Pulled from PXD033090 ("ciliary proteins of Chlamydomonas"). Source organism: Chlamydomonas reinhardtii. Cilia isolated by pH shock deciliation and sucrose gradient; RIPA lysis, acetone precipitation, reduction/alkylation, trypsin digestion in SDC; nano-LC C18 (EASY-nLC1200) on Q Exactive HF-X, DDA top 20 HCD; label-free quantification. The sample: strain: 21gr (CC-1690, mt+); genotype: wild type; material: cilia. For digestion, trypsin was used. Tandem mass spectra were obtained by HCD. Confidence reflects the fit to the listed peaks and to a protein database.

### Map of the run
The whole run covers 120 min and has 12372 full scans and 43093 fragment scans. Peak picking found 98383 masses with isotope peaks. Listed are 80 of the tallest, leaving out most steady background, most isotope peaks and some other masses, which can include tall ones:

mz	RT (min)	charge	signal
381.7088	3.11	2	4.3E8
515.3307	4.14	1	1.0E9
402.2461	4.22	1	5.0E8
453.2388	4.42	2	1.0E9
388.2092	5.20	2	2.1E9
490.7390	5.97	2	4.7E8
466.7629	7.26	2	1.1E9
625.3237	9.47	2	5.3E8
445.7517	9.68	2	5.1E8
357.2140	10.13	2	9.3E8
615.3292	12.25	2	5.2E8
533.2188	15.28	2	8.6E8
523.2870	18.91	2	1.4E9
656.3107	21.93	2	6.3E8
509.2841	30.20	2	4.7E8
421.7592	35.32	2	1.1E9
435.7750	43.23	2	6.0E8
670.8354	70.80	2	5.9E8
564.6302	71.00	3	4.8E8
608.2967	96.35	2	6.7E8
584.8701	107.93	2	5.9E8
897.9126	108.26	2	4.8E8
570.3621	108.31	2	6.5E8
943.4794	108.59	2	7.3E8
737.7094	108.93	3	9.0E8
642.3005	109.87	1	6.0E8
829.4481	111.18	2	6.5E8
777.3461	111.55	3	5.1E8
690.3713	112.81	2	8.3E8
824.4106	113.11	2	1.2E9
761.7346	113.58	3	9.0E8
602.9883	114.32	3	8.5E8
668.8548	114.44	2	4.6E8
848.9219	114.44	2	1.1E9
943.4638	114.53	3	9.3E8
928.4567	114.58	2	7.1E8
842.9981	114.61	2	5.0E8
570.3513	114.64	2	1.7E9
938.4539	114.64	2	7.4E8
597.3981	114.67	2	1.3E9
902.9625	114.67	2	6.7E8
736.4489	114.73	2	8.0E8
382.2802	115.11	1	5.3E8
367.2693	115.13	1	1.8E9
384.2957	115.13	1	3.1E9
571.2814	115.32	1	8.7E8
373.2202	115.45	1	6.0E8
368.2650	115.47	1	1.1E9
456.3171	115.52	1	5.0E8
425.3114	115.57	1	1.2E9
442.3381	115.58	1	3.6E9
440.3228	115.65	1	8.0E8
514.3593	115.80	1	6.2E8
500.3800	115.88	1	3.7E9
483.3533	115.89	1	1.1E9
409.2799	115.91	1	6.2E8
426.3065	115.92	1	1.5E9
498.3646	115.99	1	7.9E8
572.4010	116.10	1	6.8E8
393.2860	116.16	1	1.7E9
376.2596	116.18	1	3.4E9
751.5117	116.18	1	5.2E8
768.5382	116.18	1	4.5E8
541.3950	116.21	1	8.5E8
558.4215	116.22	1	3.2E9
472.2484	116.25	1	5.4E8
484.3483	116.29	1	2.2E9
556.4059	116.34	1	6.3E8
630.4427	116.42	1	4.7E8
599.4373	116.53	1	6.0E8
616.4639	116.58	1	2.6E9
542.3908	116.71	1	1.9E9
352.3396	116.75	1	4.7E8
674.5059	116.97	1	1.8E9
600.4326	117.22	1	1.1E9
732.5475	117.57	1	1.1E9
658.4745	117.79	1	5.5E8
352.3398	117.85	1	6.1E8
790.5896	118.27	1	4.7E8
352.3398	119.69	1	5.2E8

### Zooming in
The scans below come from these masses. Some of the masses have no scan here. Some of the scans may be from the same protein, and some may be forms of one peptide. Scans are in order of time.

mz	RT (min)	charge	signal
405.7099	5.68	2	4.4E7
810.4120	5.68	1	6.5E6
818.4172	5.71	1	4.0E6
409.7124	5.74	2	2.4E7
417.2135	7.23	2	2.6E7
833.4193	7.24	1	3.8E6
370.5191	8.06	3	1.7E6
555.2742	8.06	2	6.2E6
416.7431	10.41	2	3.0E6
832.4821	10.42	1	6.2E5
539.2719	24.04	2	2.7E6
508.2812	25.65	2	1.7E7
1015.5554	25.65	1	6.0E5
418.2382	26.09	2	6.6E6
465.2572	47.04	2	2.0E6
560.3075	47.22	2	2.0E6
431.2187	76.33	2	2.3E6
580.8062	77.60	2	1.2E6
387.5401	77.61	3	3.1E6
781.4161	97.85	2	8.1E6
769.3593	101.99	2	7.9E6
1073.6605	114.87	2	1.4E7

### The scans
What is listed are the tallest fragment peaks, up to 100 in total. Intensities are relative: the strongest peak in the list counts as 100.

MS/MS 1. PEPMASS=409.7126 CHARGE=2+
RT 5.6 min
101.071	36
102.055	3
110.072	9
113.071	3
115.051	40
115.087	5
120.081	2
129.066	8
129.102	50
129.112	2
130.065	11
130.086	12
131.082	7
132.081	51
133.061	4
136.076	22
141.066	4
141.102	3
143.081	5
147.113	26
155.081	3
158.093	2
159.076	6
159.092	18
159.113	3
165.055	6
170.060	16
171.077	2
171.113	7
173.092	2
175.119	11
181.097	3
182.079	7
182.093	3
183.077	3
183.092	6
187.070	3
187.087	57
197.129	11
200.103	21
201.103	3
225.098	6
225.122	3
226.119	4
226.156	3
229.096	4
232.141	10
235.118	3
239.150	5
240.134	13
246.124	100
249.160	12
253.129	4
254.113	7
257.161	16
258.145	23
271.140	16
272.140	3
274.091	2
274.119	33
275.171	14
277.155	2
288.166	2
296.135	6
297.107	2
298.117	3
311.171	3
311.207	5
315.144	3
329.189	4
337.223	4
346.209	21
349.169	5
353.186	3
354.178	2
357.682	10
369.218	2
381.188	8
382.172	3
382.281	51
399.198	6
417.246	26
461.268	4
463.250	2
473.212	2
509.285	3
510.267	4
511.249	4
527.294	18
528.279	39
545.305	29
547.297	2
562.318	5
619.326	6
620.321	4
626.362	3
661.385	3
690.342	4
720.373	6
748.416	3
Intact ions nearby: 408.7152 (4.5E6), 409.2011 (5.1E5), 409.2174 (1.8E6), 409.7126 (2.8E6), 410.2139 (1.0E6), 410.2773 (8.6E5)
Top hit: SWQAAQK (confidence 99%)
From: Dynein alpha chain, flagellar outer arm (ODA11, Q39610)
Annotation: 101.071 imm Q, 129.102 y1-18, 130.086 y1-17, 147.113 y1, 159.092 imm W, 246.124 a2, 257.161 y2-18, 258.145 y2-17, 271.140 int. QAA, 274.119 b2, 275.171 y2, 346.209 y3, 357.682 y6-17^2, 399.198 int. QAAQ, 417.246 y4, 473.212 b4, 528.279 y5-17, 545.305 y5

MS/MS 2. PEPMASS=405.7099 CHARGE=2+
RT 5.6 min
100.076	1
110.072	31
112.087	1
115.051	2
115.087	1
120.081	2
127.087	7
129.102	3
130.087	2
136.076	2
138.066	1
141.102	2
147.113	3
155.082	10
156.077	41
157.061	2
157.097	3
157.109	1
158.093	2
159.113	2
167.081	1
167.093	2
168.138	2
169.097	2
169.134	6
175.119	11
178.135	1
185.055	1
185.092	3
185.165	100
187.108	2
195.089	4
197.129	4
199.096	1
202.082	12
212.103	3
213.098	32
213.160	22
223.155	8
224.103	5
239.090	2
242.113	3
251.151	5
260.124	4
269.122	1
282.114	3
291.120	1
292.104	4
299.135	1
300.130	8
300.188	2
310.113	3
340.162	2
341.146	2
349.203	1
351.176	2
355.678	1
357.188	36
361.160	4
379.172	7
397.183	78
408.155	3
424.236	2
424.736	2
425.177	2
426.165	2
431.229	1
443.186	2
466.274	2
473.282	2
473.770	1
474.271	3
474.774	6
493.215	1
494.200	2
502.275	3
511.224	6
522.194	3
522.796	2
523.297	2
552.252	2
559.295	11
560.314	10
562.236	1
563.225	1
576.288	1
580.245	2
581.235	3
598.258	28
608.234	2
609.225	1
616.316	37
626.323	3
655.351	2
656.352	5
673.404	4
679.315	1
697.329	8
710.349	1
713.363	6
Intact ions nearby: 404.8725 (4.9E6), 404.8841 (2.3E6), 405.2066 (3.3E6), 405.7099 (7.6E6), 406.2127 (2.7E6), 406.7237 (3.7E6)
Top hit: IVSNPSGH (confidence 99%)
From: Dynein alpha chain, flagellar outer arm (ODA11, Q39610)
Annotation: 110.072 imm H, 138.066 y1-18, 156.077 y1, 157.097 int. PS-28, 159.113 int. VS-28, 167.081 int. PS-18, 169.097 int. VS-18, 185.092 int. PS, 185.165 a2, 187.108 int. VS, 195.089 y2-18, 199.096 y4^2, 202.082 int. SN, 212.103 int. NP, 213.098 y2, 213.160 b2, 224.103 int. PSG-18, 242.113 int. PSG, 291.120 y6-17^2, 299.135 int. SNP, 300.130 y3, 300.188 b3, 340.162 y7-18^2, 379.172 y4-18, 397.183 y4, 493.215 y5-18, 494.200 y5-17, 511.224 y5, 580.245 y6-18, 581.235 y6-17, 598.258 y6, 679.315 y7-18, 697.329 y7

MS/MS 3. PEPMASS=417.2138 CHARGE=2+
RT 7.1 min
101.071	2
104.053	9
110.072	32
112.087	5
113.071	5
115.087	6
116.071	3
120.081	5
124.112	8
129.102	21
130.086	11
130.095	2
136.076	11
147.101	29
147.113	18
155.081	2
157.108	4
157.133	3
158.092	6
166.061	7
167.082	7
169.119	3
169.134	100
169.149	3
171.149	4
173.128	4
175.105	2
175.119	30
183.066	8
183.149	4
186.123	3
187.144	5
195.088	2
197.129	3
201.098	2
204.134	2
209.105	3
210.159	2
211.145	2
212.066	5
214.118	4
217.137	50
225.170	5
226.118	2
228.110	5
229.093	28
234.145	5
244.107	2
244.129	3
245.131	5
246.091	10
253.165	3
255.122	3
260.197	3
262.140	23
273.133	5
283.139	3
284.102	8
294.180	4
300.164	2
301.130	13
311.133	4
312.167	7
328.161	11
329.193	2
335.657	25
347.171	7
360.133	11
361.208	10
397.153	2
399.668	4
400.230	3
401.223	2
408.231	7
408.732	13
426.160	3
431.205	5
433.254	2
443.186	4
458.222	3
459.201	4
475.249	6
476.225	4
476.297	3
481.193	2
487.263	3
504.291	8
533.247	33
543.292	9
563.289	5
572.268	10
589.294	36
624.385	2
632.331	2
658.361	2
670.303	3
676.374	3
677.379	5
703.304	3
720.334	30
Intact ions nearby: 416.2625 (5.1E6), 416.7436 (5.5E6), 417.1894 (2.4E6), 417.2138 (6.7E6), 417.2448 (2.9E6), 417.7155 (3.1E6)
Top hit: LMNNVDK (confidence 99%)
From: Dynein alpha chain, flagellar outer arm (ODA11, Q39610)
Annotation: 104.053 imm M, 129.102 y1-18, 130.086 y1-17, 147.113 y1, 217.137 a2, 244.129 y2-18, 245.131 b2, 262.140 y2, 328.161 int. NNV, 360.133 int. MNN, 361.208 y3, 443.186 int. NNVD, 458.222 y4-17, 459.201 int. MNNV, 475.249 y4, 572.268 y5-17, 589.294 y5, 703.304 y6-17, 720.334 y6

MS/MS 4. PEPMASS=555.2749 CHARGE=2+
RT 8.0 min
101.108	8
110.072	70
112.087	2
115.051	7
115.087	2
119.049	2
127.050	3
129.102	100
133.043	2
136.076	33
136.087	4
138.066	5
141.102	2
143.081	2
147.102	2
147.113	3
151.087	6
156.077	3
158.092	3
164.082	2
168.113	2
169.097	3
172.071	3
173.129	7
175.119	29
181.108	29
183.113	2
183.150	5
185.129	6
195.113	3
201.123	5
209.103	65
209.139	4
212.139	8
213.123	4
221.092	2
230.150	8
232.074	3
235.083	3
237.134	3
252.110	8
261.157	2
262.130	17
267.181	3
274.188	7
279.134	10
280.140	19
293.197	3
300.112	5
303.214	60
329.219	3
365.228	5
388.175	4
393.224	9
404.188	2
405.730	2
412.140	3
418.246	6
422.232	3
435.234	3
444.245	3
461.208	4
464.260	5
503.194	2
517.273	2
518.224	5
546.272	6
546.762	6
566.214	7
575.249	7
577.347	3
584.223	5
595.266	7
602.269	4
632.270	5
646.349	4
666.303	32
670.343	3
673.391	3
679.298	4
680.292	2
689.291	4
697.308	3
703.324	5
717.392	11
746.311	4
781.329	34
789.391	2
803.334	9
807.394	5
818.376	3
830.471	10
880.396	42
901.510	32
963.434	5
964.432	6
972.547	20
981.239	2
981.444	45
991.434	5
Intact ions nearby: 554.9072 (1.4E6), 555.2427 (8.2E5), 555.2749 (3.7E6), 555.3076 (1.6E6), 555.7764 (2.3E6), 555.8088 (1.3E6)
Top hit: KTVDAC[Carbamidomethyl]RPY (confidence 99%)
From: Dynein alpha chain, flagellar outer arm (ODA11, Q39610)
Annotation: 101.108 a1, 112.087 imm R-17, 133.043 imm C(cam), 136.076 imm Y, 212.139 b2-18, 213.123 b2-17, 230.150 b2, 279.134 y2, 329.219 b3, 388.175 int. AC[Carbamidomethyl]R, 435.234 y3, 444.245 b4, 546.272 precursor-18^2, 546.762 precursor-17^2, 595.266 y4, 666.303 y5, 781.329 y6, 880.396 y7, 963.434 y8-18, 964.432 y8-18 13C, 981.444 y8

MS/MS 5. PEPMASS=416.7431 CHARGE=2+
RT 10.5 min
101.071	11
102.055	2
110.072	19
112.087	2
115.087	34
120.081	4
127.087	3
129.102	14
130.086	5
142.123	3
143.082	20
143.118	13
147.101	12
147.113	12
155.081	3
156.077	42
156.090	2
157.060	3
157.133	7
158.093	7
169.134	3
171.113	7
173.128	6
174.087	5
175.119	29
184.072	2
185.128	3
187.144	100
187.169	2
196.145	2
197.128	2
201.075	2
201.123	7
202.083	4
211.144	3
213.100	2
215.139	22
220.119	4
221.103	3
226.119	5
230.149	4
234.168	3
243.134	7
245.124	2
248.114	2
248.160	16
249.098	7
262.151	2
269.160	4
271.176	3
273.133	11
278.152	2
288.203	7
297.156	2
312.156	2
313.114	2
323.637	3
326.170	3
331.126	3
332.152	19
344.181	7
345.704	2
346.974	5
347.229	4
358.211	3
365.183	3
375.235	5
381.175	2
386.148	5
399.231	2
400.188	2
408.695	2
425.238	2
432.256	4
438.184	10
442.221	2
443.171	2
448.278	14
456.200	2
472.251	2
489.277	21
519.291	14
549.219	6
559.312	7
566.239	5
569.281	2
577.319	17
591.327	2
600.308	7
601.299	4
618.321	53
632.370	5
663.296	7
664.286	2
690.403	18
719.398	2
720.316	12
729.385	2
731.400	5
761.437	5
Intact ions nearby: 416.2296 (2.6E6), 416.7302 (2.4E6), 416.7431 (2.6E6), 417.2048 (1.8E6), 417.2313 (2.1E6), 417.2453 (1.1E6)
Top hit: AALETVTK (confidence 99%)
From: Dynein alpha chain, flagellar outer arm (ODA11, Q39610)
Annotation: 102.055 imm E, 115.087 a2, 129.102 y1-18, 130.086 y1-17, 143.082 b2, 147.113 y1, 230.149 y2-18, 248.160 y2, 345.704 y6^2, 347.229 y3, 448.278 y4, 559.312 y5-18, 577.319 y5, 690.403 y6, 761.437 y7

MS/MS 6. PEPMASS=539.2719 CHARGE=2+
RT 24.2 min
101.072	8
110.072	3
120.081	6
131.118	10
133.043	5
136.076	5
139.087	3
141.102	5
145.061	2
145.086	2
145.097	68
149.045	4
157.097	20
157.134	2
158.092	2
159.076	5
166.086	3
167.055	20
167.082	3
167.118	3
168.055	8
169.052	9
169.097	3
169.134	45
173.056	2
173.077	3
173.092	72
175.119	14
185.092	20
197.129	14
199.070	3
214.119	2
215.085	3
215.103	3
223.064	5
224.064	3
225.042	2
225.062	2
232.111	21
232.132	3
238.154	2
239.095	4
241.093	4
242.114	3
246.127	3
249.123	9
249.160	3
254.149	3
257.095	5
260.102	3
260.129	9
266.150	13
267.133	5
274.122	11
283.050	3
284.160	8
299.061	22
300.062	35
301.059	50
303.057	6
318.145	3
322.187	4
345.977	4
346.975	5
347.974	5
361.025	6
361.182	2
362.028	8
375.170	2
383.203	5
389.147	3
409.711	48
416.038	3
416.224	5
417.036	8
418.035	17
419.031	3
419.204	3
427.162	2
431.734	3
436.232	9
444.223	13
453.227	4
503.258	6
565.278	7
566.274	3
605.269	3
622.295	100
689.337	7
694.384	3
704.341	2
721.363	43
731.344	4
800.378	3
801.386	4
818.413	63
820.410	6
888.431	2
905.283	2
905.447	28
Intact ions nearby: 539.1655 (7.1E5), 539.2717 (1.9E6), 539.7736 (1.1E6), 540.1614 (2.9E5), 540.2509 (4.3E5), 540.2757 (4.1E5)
Top hit: TASPVGENFR (confidence 99%)
From: Dynein alpha chain, flagellar outer arm (ODA11, Q39610)
Annotation: 120.081 imm F, 145.097 a2, 157.097 int. VG, 158.092 y1-17, 159.076 int. AS, 167.082 int. SP-18, 169.134 int. PV-28, 173.092 b2, 175.119 y1, 185.092 int. SP, 197.129 int. PV, 232.132 a3, 242.114 b3-18, 254.149 int. PVG, 266.150 int. SPV-18, 284.160 int. SPV, 322.187 y2, 361.182 y6^2, 409.711 y7^2, 419.204 y3-17, 436.232 y3, 444.223 y8-18^2, 453.227 y8^2, 565.278 y4, 605.269 y5-17, 622.295 y5, 704.341 y6-17, 721.363 y6, 801.386 y7-17, 818.413 y7, 905.447 y8

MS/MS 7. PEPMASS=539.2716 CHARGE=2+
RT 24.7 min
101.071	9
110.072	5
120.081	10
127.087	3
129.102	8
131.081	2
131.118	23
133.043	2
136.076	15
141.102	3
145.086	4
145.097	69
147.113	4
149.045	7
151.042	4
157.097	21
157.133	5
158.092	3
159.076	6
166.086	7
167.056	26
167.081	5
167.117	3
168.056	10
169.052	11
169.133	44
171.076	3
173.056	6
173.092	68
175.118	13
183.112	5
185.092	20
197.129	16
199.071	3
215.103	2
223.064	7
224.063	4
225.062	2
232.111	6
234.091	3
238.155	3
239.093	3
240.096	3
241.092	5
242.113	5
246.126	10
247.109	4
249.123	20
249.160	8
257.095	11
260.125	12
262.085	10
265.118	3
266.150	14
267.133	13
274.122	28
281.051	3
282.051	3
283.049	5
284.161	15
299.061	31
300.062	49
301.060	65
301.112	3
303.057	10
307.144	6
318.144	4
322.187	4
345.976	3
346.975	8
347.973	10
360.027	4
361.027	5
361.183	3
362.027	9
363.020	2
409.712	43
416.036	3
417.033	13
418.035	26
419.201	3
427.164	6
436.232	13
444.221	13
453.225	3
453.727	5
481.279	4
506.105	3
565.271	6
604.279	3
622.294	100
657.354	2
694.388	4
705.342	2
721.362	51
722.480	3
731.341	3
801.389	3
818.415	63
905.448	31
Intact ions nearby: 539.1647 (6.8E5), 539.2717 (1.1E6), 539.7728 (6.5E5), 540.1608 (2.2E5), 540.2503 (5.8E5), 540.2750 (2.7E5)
Same precursor as scan 6. Shared peaks include scan 6's y4, y5, y6, y6^2, y7, y7^2, y8 and y8^2.
Top hit: TASPVGENFR (confidence 99%)
From: Dynein alpha chain, flagellar outer arm (ODA11, Q39610)
Annotation: 120.081 imm F, 129.102 int. VG-28, 131.081 int. AS-28, 145.097 a2, 157.097 int. VG, 158.092 y1-17, 159.076 int. AS, 167.081 int. SP-18, 169.133 int. PV-28, 173.092 b2, 175.118 y1, 185.092 int. SP, 197.129 int. PV, 242.113 b3-18, 260.125 b3, 266.150 int. SPV-18, 284.161 int. SPV, 301.112 int. GEN, 322.187 y2, 361.183 y6^2, 409.712 y7^2, 419.201 y3-17, 436.232 y3, 444.221 y8-18^2, 453.225 y8^2, 565.271 y4, 604.279 y5-18, 622.294 y5, 721.362 y6, 801.389 y7-17, 818.415 y7, 905.448 y8

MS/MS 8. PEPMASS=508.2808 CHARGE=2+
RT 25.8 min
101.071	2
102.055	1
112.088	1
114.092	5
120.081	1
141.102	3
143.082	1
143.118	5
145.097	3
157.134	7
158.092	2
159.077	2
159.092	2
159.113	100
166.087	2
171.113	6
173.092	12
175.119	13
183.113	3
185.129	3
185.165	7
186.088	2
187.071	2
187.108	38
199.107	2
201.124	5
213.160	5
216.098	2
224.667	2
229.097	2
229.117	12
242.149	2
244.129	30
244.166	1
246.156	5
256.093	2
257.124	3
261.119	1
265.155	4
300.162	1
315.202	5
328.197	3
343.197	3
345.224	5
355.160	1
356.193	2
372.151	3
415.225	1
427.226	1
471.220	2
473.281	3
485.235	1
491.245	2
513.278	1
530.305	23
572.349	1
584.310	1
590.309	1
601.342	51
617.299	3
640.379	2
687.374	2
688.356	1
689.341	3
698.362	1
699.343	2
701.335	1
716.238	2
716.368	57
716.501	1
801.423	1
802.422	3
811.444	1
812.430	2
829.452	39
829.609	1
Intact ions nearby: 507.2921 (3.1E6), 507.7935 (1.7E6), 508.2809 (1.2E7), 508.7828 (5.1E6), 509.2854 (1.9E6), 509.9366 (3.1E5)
Top hit: SVIDAGQVAR (confidence 99%)
From: Dynein alpha chain, flagellar outer arm (ODA11, Q39610)
Annotation: 101.071 imm Q, 112.088 imm R-17, 143.118 int. VA-28, 158.092 y1-17, 159.077 int. DA-28, 159.113 a2, 171.113 int. VA, 175.119 y1, 185.165 int. VI-28, 186.088 int. GQ, 187.071 int. DA, 187.108 b2, 201.124 int. ID-28, 213.160 int. VI, 229.117 int. ID, 246.156 y2, 257.124 int. AGQ, 328.197 y3-17, 345.224 y3, 356.193 int. AGQV, 372.151 int. DAGQ, 473.281 y4, 513.278 y5-17, 530.305 y5, 584.310 y6-17, 601.342 y6, 698.362 y7-18, 699.343 y7-17, 716.368 y7, 811.444 y8-18, 812.430 y8-17, 829.452 y8

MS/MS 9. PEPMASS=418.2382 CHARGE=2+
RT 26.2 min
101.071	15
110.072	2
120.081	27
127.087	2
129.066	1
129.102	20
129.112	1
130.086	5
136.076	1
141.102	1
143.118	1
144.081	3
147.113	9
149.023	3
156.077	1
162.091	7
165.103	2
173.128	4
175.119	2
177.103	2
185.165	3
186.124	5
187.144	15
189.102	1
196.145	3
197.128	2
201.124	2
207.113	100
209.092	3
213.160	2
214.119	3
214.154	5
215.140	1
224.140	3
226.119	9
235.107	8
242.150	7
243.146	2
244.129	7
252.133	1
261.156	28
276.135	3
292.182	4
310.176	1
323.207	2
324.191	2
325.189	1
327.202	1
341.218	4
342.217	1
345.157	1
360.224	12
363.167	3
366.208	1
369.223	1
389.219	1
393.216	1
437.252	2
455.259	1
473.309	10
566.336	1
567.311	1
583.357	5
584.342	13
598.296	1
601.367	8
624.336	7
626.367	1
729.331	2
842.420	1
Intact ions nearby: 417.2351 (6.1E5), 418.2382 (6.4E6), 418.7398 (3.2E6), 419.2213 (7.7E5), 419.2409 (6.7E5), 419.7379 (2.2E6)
Top hit: SFQLVNK (confidence 99%)
From: Dynein alpha chain, flagellar outer arm (ODA11, Q39610)
Annotation: 101.071 imm Q, 120.081 imm F, 129.102 y1-18, 130.086 y1-17, 147.113 y1, 185.165 int. LV-28, 186.124 int. VN-28, 207.113 a2, 213.160 int. LV, 214.119 int. VN, 214.154 int. QL-28, 235.107 b2, 242.150 int. QL, 243.146 y2-18, 244.129 y2-17, 261.156 y2, 276.135 int. FQ, 327.202 int. LVN, 341.218 int. QLV, 345.157 b3-18, 360.224 y3, 363.167 b3, 366.208 y6-17^2, 389.219 int. FQL, 455.259 int. QLVN, 473.309 y4, 584.342 y5-17, 601.367 y5

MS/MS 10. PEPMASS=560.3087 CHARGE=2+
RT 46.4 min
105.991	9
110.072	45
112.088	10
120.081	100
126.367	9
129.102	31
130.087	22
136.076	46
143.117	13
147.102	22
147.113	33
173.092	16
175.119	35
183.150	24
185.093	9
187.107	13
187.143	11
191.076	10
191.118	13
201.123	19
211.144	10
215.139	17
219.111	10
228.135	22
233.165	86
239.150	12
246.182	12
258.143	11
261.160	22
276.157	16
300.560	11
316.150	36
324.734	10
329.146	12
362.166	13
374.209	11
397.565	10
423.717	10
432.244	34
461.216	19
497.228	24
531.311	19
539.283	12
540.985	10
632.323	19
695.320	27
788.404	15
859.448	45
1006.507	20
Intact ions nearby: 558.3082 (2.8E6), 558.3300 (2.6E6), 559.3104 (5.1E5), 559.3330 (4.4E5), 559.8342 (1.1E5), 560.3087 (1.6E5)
Top hit: IFAEQVGVEK (confidence 99%)
From: Dynein alpha chain, flagellar outer arm (ODA11, Q39610)
Annotation: 120.081 imm F, 129.102 y1-18, 130.087 y1-17, 147.113 y1, 233.165 a2, 258.143 y2-18, 261.160 b2, 276.157 y2, 329.146 int. AEQ, 432.244 y4, 531.311 y5, 788.404 y7, 859.448 y8, 1006.507 y9

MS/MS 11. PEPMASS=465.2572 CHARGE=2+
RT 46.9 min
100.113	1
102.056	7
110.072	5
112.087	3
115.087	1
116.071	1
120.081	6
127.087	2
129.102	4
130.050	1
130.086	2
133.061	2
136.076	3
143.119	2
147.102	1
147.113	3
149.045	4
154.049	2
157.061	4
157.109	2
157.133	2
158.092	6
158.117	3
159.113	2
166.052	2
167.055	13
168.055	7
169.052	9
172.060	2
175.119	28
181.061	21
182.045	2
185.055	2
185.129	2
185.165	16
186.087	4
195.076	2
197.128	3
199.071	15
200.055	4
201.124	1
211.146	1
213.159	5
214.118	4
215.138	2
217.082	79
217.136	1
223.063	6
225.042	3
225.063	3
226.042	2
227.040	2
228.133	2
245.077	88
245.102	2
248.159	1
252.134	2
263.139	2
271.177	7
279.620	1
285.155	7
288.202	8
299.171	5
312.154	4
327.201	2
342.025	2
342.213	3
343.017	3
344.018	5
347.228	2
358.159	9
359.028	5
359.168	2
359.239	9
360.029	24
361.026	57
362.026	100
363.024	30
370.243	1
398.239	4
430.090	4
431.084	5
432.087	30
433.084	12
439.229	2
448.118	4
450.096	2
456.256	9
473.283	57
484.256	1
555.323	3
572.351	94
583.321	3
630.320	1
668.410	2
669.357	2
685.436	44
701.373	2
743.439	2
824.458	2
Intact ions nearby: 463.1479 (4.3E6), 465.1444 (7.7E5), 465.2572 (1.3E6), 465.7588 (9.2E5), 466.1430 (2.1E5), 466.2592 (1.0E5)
Top hit: DEIVNALR (confidence 99%)
From: Dynein alpha chain, flagellar outer arm (ODA11, Q39610)
Annotation: 102.056 imm E, 112.087 imm R-17, 157.109 y1-18, 157.133 int. AL-28, 158.092 y1-17, 175.119 y1, 185.129 int. AL, 185.165 int. IV-28, 186.087 int. NA, 213.159 int. IV, 214.118 int. VN, 217.082 a2, 245.077 b2, 271.177 y2-17, 285.155 int. VNA, 288.202 y2, 299.171 int. NAL, 327.201 int. IVN, 342.213 y3-17, 358.159 b3, 359.239 y3, 398.239 int. IVNA, 456.256 precursor-18^2, 473.283 y4, 555.323 y5-17, 572.351 y5, 668.410 y6-17, 685.436 y6

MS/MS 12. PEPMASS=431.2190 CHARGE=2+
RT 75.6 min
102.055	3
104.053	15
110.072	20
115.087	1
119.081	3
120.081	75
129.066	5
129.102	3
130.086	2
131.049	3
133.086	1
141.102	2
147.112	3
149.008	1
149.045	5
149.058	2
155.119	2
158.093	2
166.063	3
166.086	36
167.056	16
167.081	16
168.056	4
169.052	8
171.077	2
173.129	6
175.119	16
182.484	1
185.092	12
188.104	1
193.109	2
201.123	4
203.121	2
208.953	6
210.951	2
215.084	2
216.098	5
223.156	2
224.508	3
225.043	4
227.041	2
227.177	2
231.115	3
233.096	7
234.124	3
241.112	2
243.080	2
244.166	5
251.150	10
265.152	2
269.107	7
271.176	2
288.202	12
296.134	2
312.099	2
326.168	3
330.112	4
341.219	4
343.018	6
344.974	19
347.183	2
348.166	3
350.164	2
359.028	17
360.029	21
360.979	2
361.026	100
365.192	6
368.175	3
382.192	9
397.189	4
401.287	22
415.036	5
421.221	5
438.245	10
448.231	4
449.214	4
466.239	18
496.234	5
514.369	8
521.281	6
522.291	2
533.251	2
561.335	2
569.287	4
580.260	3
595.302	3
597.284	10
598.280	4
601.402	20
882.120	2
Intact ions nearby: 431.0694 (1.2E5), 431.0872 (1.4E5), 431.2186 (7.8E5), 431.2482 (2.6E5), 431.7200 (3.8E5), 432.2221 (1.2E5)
Top hit: TNLHMVF (confidence 50%)
From: Dynein alpha chain, flagellar outer arm (ODA11, Q39610), if the peptide is right
Annotation: 104.053 imm M, 110.072 imm H, 120.081 imm F, 166.086 y1, 188.104 a2, 216.098 b2, 265.152 y2, 365.192 int. NLH, 368.175 int. HMV, 382.192 int. LHM, 438.245 a4, 448.231 b4-18, 449.214 b4-17, 466.239 b4, 496.234 int. NLHM, 533.251 y4, 569.287 a5, 580.260 b5-17, 597.284 b5

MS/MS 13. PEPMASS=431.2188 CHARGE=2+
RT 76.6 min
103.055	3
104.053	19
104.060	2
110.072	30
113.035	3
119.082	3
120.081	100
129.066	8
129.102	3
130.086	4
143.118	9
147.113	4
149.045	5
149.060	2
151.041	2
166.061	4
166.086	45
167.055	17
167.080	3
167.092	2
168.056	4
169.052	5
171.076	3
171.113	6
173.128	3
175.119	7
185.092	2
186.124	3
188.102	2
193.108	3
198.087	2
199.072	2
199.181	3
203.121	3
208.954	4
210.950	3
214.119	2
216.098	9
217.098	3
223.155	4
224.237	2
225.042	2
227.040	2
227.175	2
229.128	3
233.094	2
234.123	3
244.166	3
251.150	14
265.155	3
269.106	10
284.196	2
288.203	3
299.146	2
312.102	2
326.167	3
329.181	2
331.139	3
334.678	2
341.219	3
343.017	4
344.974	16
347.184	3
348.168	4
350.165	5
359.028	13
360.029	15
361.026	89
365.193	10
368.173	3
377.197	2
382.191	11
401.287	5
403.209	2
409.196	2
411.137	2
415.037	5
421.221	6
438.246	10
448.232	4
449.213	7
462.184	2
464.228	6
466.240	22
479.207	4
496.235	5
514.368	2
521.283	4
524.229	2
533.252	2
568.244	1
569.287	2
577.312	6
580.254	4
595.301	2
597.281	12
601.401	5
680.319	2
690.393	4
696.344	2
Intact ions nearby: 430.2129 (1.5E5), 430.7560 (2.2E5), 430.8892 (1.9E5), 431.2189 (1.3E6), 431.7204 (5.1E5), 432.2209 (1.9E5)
Top hit: TNLHMVF (confidence 85%)
From: Dynein alpha chain, flagellar outer arm (ODA11, Q39610)
Annotation: 104.053 imm M, 110.072 imm H, 120.081 imm F, 166.086 y1, 167.092 y1 13C, 188.102 a2, 198.087 b2-18, 199.072 b2-17, 216.098 b2, 265.155 y2, 299.146 b5^2, 329.181 b3, 365.193 int. NLH, 368.173 int. HMV, 382.191 int. LHM, 438.246 a4, 448.232 b4-18, 449.213 b4-17, 466.240 b4, 496.235 int. NLHM, 533.252 y4, 569.287 a5, 580.254 b5-17, 597.281 b5, 696.344 b6

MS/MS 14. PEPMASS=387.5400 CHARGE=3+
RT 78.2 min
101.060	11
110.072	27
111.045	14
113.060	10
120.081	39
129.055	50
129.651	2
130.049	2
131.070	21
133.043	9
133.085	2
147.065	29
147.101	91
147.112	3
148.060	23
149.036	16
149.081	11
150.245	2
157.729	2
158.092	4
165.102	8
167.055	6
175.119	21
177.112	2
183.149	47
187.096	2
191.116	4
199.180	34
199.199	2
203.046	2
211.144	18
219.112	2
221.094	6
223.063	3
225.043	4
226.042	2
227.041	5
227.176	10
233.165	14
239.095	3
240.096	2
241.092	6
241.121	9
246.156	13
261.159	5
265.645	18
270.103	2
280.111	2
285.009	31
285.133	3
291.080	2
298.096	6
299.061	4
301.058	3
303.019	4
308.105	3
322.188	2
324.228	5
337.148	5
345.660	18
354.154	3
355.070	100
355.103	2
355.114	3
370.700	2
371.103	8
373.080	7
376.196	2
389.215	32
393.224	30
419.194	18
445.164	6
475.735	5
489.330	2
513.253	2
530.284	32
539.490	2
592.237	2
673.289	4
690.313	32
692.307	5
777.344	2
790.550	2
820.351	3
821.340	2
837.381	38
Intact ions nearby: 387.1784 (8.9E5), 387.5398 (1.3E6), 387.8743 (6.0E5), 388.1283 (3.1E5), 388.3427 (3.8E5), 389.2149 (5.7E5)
Top hit: PLIFC[Carbamidomethyl]HFAR (confidence 99%)
From: Dynein alpha chain, flagellar outer arm (ODA11, Q39610)
Annotation: 110.072 imm H, 120.081 imm F, 133.043 imm C(cam), 158.092 y1-17, 175.119 y1, 183.149 a2, 211.144 b2, 246.156 y2, 265.645 y4^2, 324.228 b3, 337.148 y5-17^2, 345.660 y5^2, 376.196 y3-17, 393.224 y3, 419.194 y6^2, 445.164 int. FC[Carbamidomethyl]H, 475.735 y7^2, 513.253 y4-17, 530.284 y4, 592.237 int. FC[Carbamidomethyl]HF, 673.289 y5-17, 690.313 y5, 820.351 y6-17, 837.381 y6

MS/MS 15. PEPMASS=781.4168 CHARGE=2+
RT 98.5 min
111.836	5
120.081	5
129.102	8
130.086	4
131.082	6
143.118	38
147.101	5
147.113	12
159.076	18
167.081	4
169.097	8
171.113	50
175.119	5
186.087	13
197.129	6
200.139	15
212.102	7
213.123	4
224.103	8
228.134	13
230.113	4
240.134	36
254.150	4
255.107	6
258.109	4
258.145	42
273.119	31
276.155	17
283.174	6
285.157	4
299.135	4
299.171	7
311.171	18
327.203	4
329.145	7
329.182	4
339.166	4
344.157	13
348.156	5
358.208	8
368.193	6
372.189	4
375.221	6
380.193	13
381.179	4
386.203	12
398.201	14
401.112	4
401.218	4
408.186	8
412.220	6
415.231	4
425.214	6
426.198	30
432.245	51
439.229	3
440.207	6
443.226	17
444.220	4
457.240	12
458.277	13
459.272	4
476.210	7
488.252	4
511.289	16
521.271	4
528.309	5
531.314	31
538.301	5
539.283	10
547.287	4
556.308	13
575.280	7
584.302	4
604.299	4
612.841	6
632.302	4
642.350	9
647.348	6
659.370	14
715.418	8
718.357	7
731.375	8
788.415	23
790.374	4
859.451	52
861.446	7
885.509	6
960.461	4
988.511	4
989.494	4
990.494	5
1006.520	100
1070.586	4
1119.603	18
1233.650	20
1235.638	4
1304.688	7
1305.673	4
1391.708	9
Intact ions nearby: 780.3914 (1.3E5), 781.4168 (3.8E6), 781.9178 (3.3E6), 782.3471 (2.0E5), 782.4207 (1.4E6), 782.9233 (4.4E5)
Relative to scan 10, this peptide measures about 442.22 Da heavier. Recurring here: scan 10's y1, y2, y4, y5, y7, y8 and y9.
Top hit: VASANIFAEQVGVEK (confidence 99%)
From: Dynein alpha chain, flagellar outer arm (ODA11, Q39610)
Annotation: 120.081 imm F, 129.102 y1-18, 130.086 y1-17, 131.082 int. AS-28, 143.118 a2, 147.113 y1, 159.076 int. AS, 171.113 b2, 186.087 int. AN, 200.139 int. NI-28, 212.102 int. ASA-18, 228.134 int. NI, 230.113 int. ASA, 240.134 b3-18, 255.107 int. SAN-18, 258.109 int. EQ, 258.145 b3, 273.119 int. SAN, 276.155 y2, 285.157 int. QVG, 299.171 int. ANI, 311.171 b4-18, 329.145 int. AEQ, 329.182 b4, 344.157 int. ASAN, 348.156 int. FAE, 375.221 y3, 386.203 int. SANI, 415.231 a5, 425.214 b5-18, 426.198 b5-17, 432.245 y4, 443.226 b5, 476.210 int. FAEQ, 531.314 y5, 538.301 b6-18, 539.283 b6-17, 556.308 b6, 642.350 y6-17, 659.370 y6, 788.415 y7, 859.451 y8, 988.511 y9-18, 989.494 y9-17, 1006.520 y9, 1119.603 y10, 1233.650 y11, 1304.688 y12, 1391.708 y13

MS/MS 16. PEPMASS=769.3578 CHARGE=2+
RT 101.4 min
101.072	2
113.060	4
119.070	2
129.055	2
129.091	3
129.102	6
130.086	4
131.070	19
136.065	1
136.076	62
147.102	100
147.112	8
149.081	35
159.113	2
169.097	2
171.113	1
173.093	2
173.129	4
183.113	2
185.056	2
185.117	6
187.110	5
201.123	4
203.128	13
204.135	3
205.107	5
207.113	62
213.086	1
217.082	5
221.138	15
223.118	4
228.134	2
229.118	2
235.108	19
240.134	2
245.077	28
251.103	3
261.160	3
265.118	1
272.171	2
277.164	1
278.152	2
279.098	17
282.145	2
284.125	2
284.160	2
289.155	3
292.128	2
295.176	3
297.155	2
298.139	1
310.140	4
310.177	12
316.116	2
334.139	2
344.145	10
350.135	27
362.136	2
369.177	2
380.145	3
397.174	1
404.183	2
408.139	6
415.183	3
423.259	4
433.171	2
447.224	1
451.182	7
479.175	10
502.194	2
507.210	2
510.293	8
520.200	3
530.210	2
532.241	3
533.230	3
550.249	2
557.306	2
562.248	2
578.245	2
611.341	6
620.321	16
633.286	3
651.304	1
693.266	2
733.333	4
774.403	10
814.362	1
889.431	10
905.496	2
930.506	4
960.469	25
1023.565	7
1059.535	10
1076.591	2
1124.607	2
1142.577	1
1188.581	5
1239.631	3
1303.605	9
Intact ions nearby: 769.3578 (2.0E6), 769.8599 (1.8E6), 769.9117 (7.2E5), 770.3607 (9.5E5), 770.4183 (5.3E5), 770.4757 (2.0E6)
Top hit: AYDEVADYTSLYK (confidence 99%)
From: Dynein alpha chain, flagellar outer arm (ODA11, Q39610)
Annotation: 129.102 y1-18, 130.086 y1-17, 136.076 imm Y, 147.112 y1, 207.113 a2, 235.108 b2, 310.177 y2, 344.145 int. DEV, 350.135 b3, 362.136 int. DYT-18, 380.145 int. DYT, 408.139 int. YDE, 415.183 int. DEVA, 423.259 y3, 451.182 a4, 479.175 b4, 507.210 int. YDEV, 510.293 y4, 550.249 a5, 578.245 b5, 611.341 y5, 774.403 y6, 889.431 y7, 960.469 y8, 1059.535 y9, 1188.581 y10, 1303.605 y11

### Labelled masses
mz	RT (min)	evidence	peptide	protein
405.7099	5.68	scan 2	IVSNPSGH	ODA11
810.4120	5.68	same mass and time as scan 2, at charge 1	IVSNPSGH	ODA11
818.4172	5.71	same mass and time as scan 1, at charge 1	SWQAAQK	ODA11
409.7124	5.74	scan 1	SWQAAQK	ODA11
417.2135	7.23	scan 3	LMNNVDK	ODA11
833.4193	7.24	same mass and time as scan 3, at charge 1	LMNNVDK	ODA11
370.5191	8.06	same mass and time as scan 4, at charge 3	KTVDAC[Carbamidomethyl]RPY	ODA11
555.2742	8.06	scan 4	KTVDAC[Carbamidomethyl]RPY	ODA11
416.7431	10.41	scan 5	AALETVTK	ODA11
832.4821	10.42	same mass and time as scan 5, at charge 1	AALETVTK	ODA11
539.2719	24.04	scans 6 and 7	TASPVGENFR	ODA11
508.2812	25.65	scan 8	SVIDAGQVAR	ODA11
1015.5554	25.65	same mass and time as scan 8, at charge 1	SVIDAGQVAR	ODA11
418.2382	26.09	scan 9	SFQLVNK	ODA11
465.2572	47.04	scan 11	DEIVNALR	ODA11
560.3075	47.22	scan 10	IFAEQVGVEK	ODA11
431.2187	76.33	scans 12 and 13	TNLHMVF	ODA11
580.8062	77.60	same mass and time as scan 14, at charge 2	PLIFC[Carbamidomethyl]HFAR	ODA11
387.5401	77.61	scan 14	PLIFC[Carbamidomethyl]HFAR	ODA11
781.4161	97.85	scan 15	VASANIFAEQVGVEK	ODA11
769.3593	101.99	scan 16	AYDEVADYTSLYK	ODA11
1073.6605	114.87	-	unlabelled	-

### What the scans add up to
- Scans 1, 2, 3, 4, 5, 6, 7, 8, 9, 10, 11, 13, 14, 15 and 16: 14 peptides of Dynein alpha chain, flagellar outer arm (ODA11, Q39610). These scans cover residues 2645-2653, 2659-2671, 2705-2712, 2807-2814, 2839-2855, 2910-2916, 2993-3007, 3054-3061, 3096-3109 and 3119-3137 of its 4499 residues. Scan 12 may belong here too.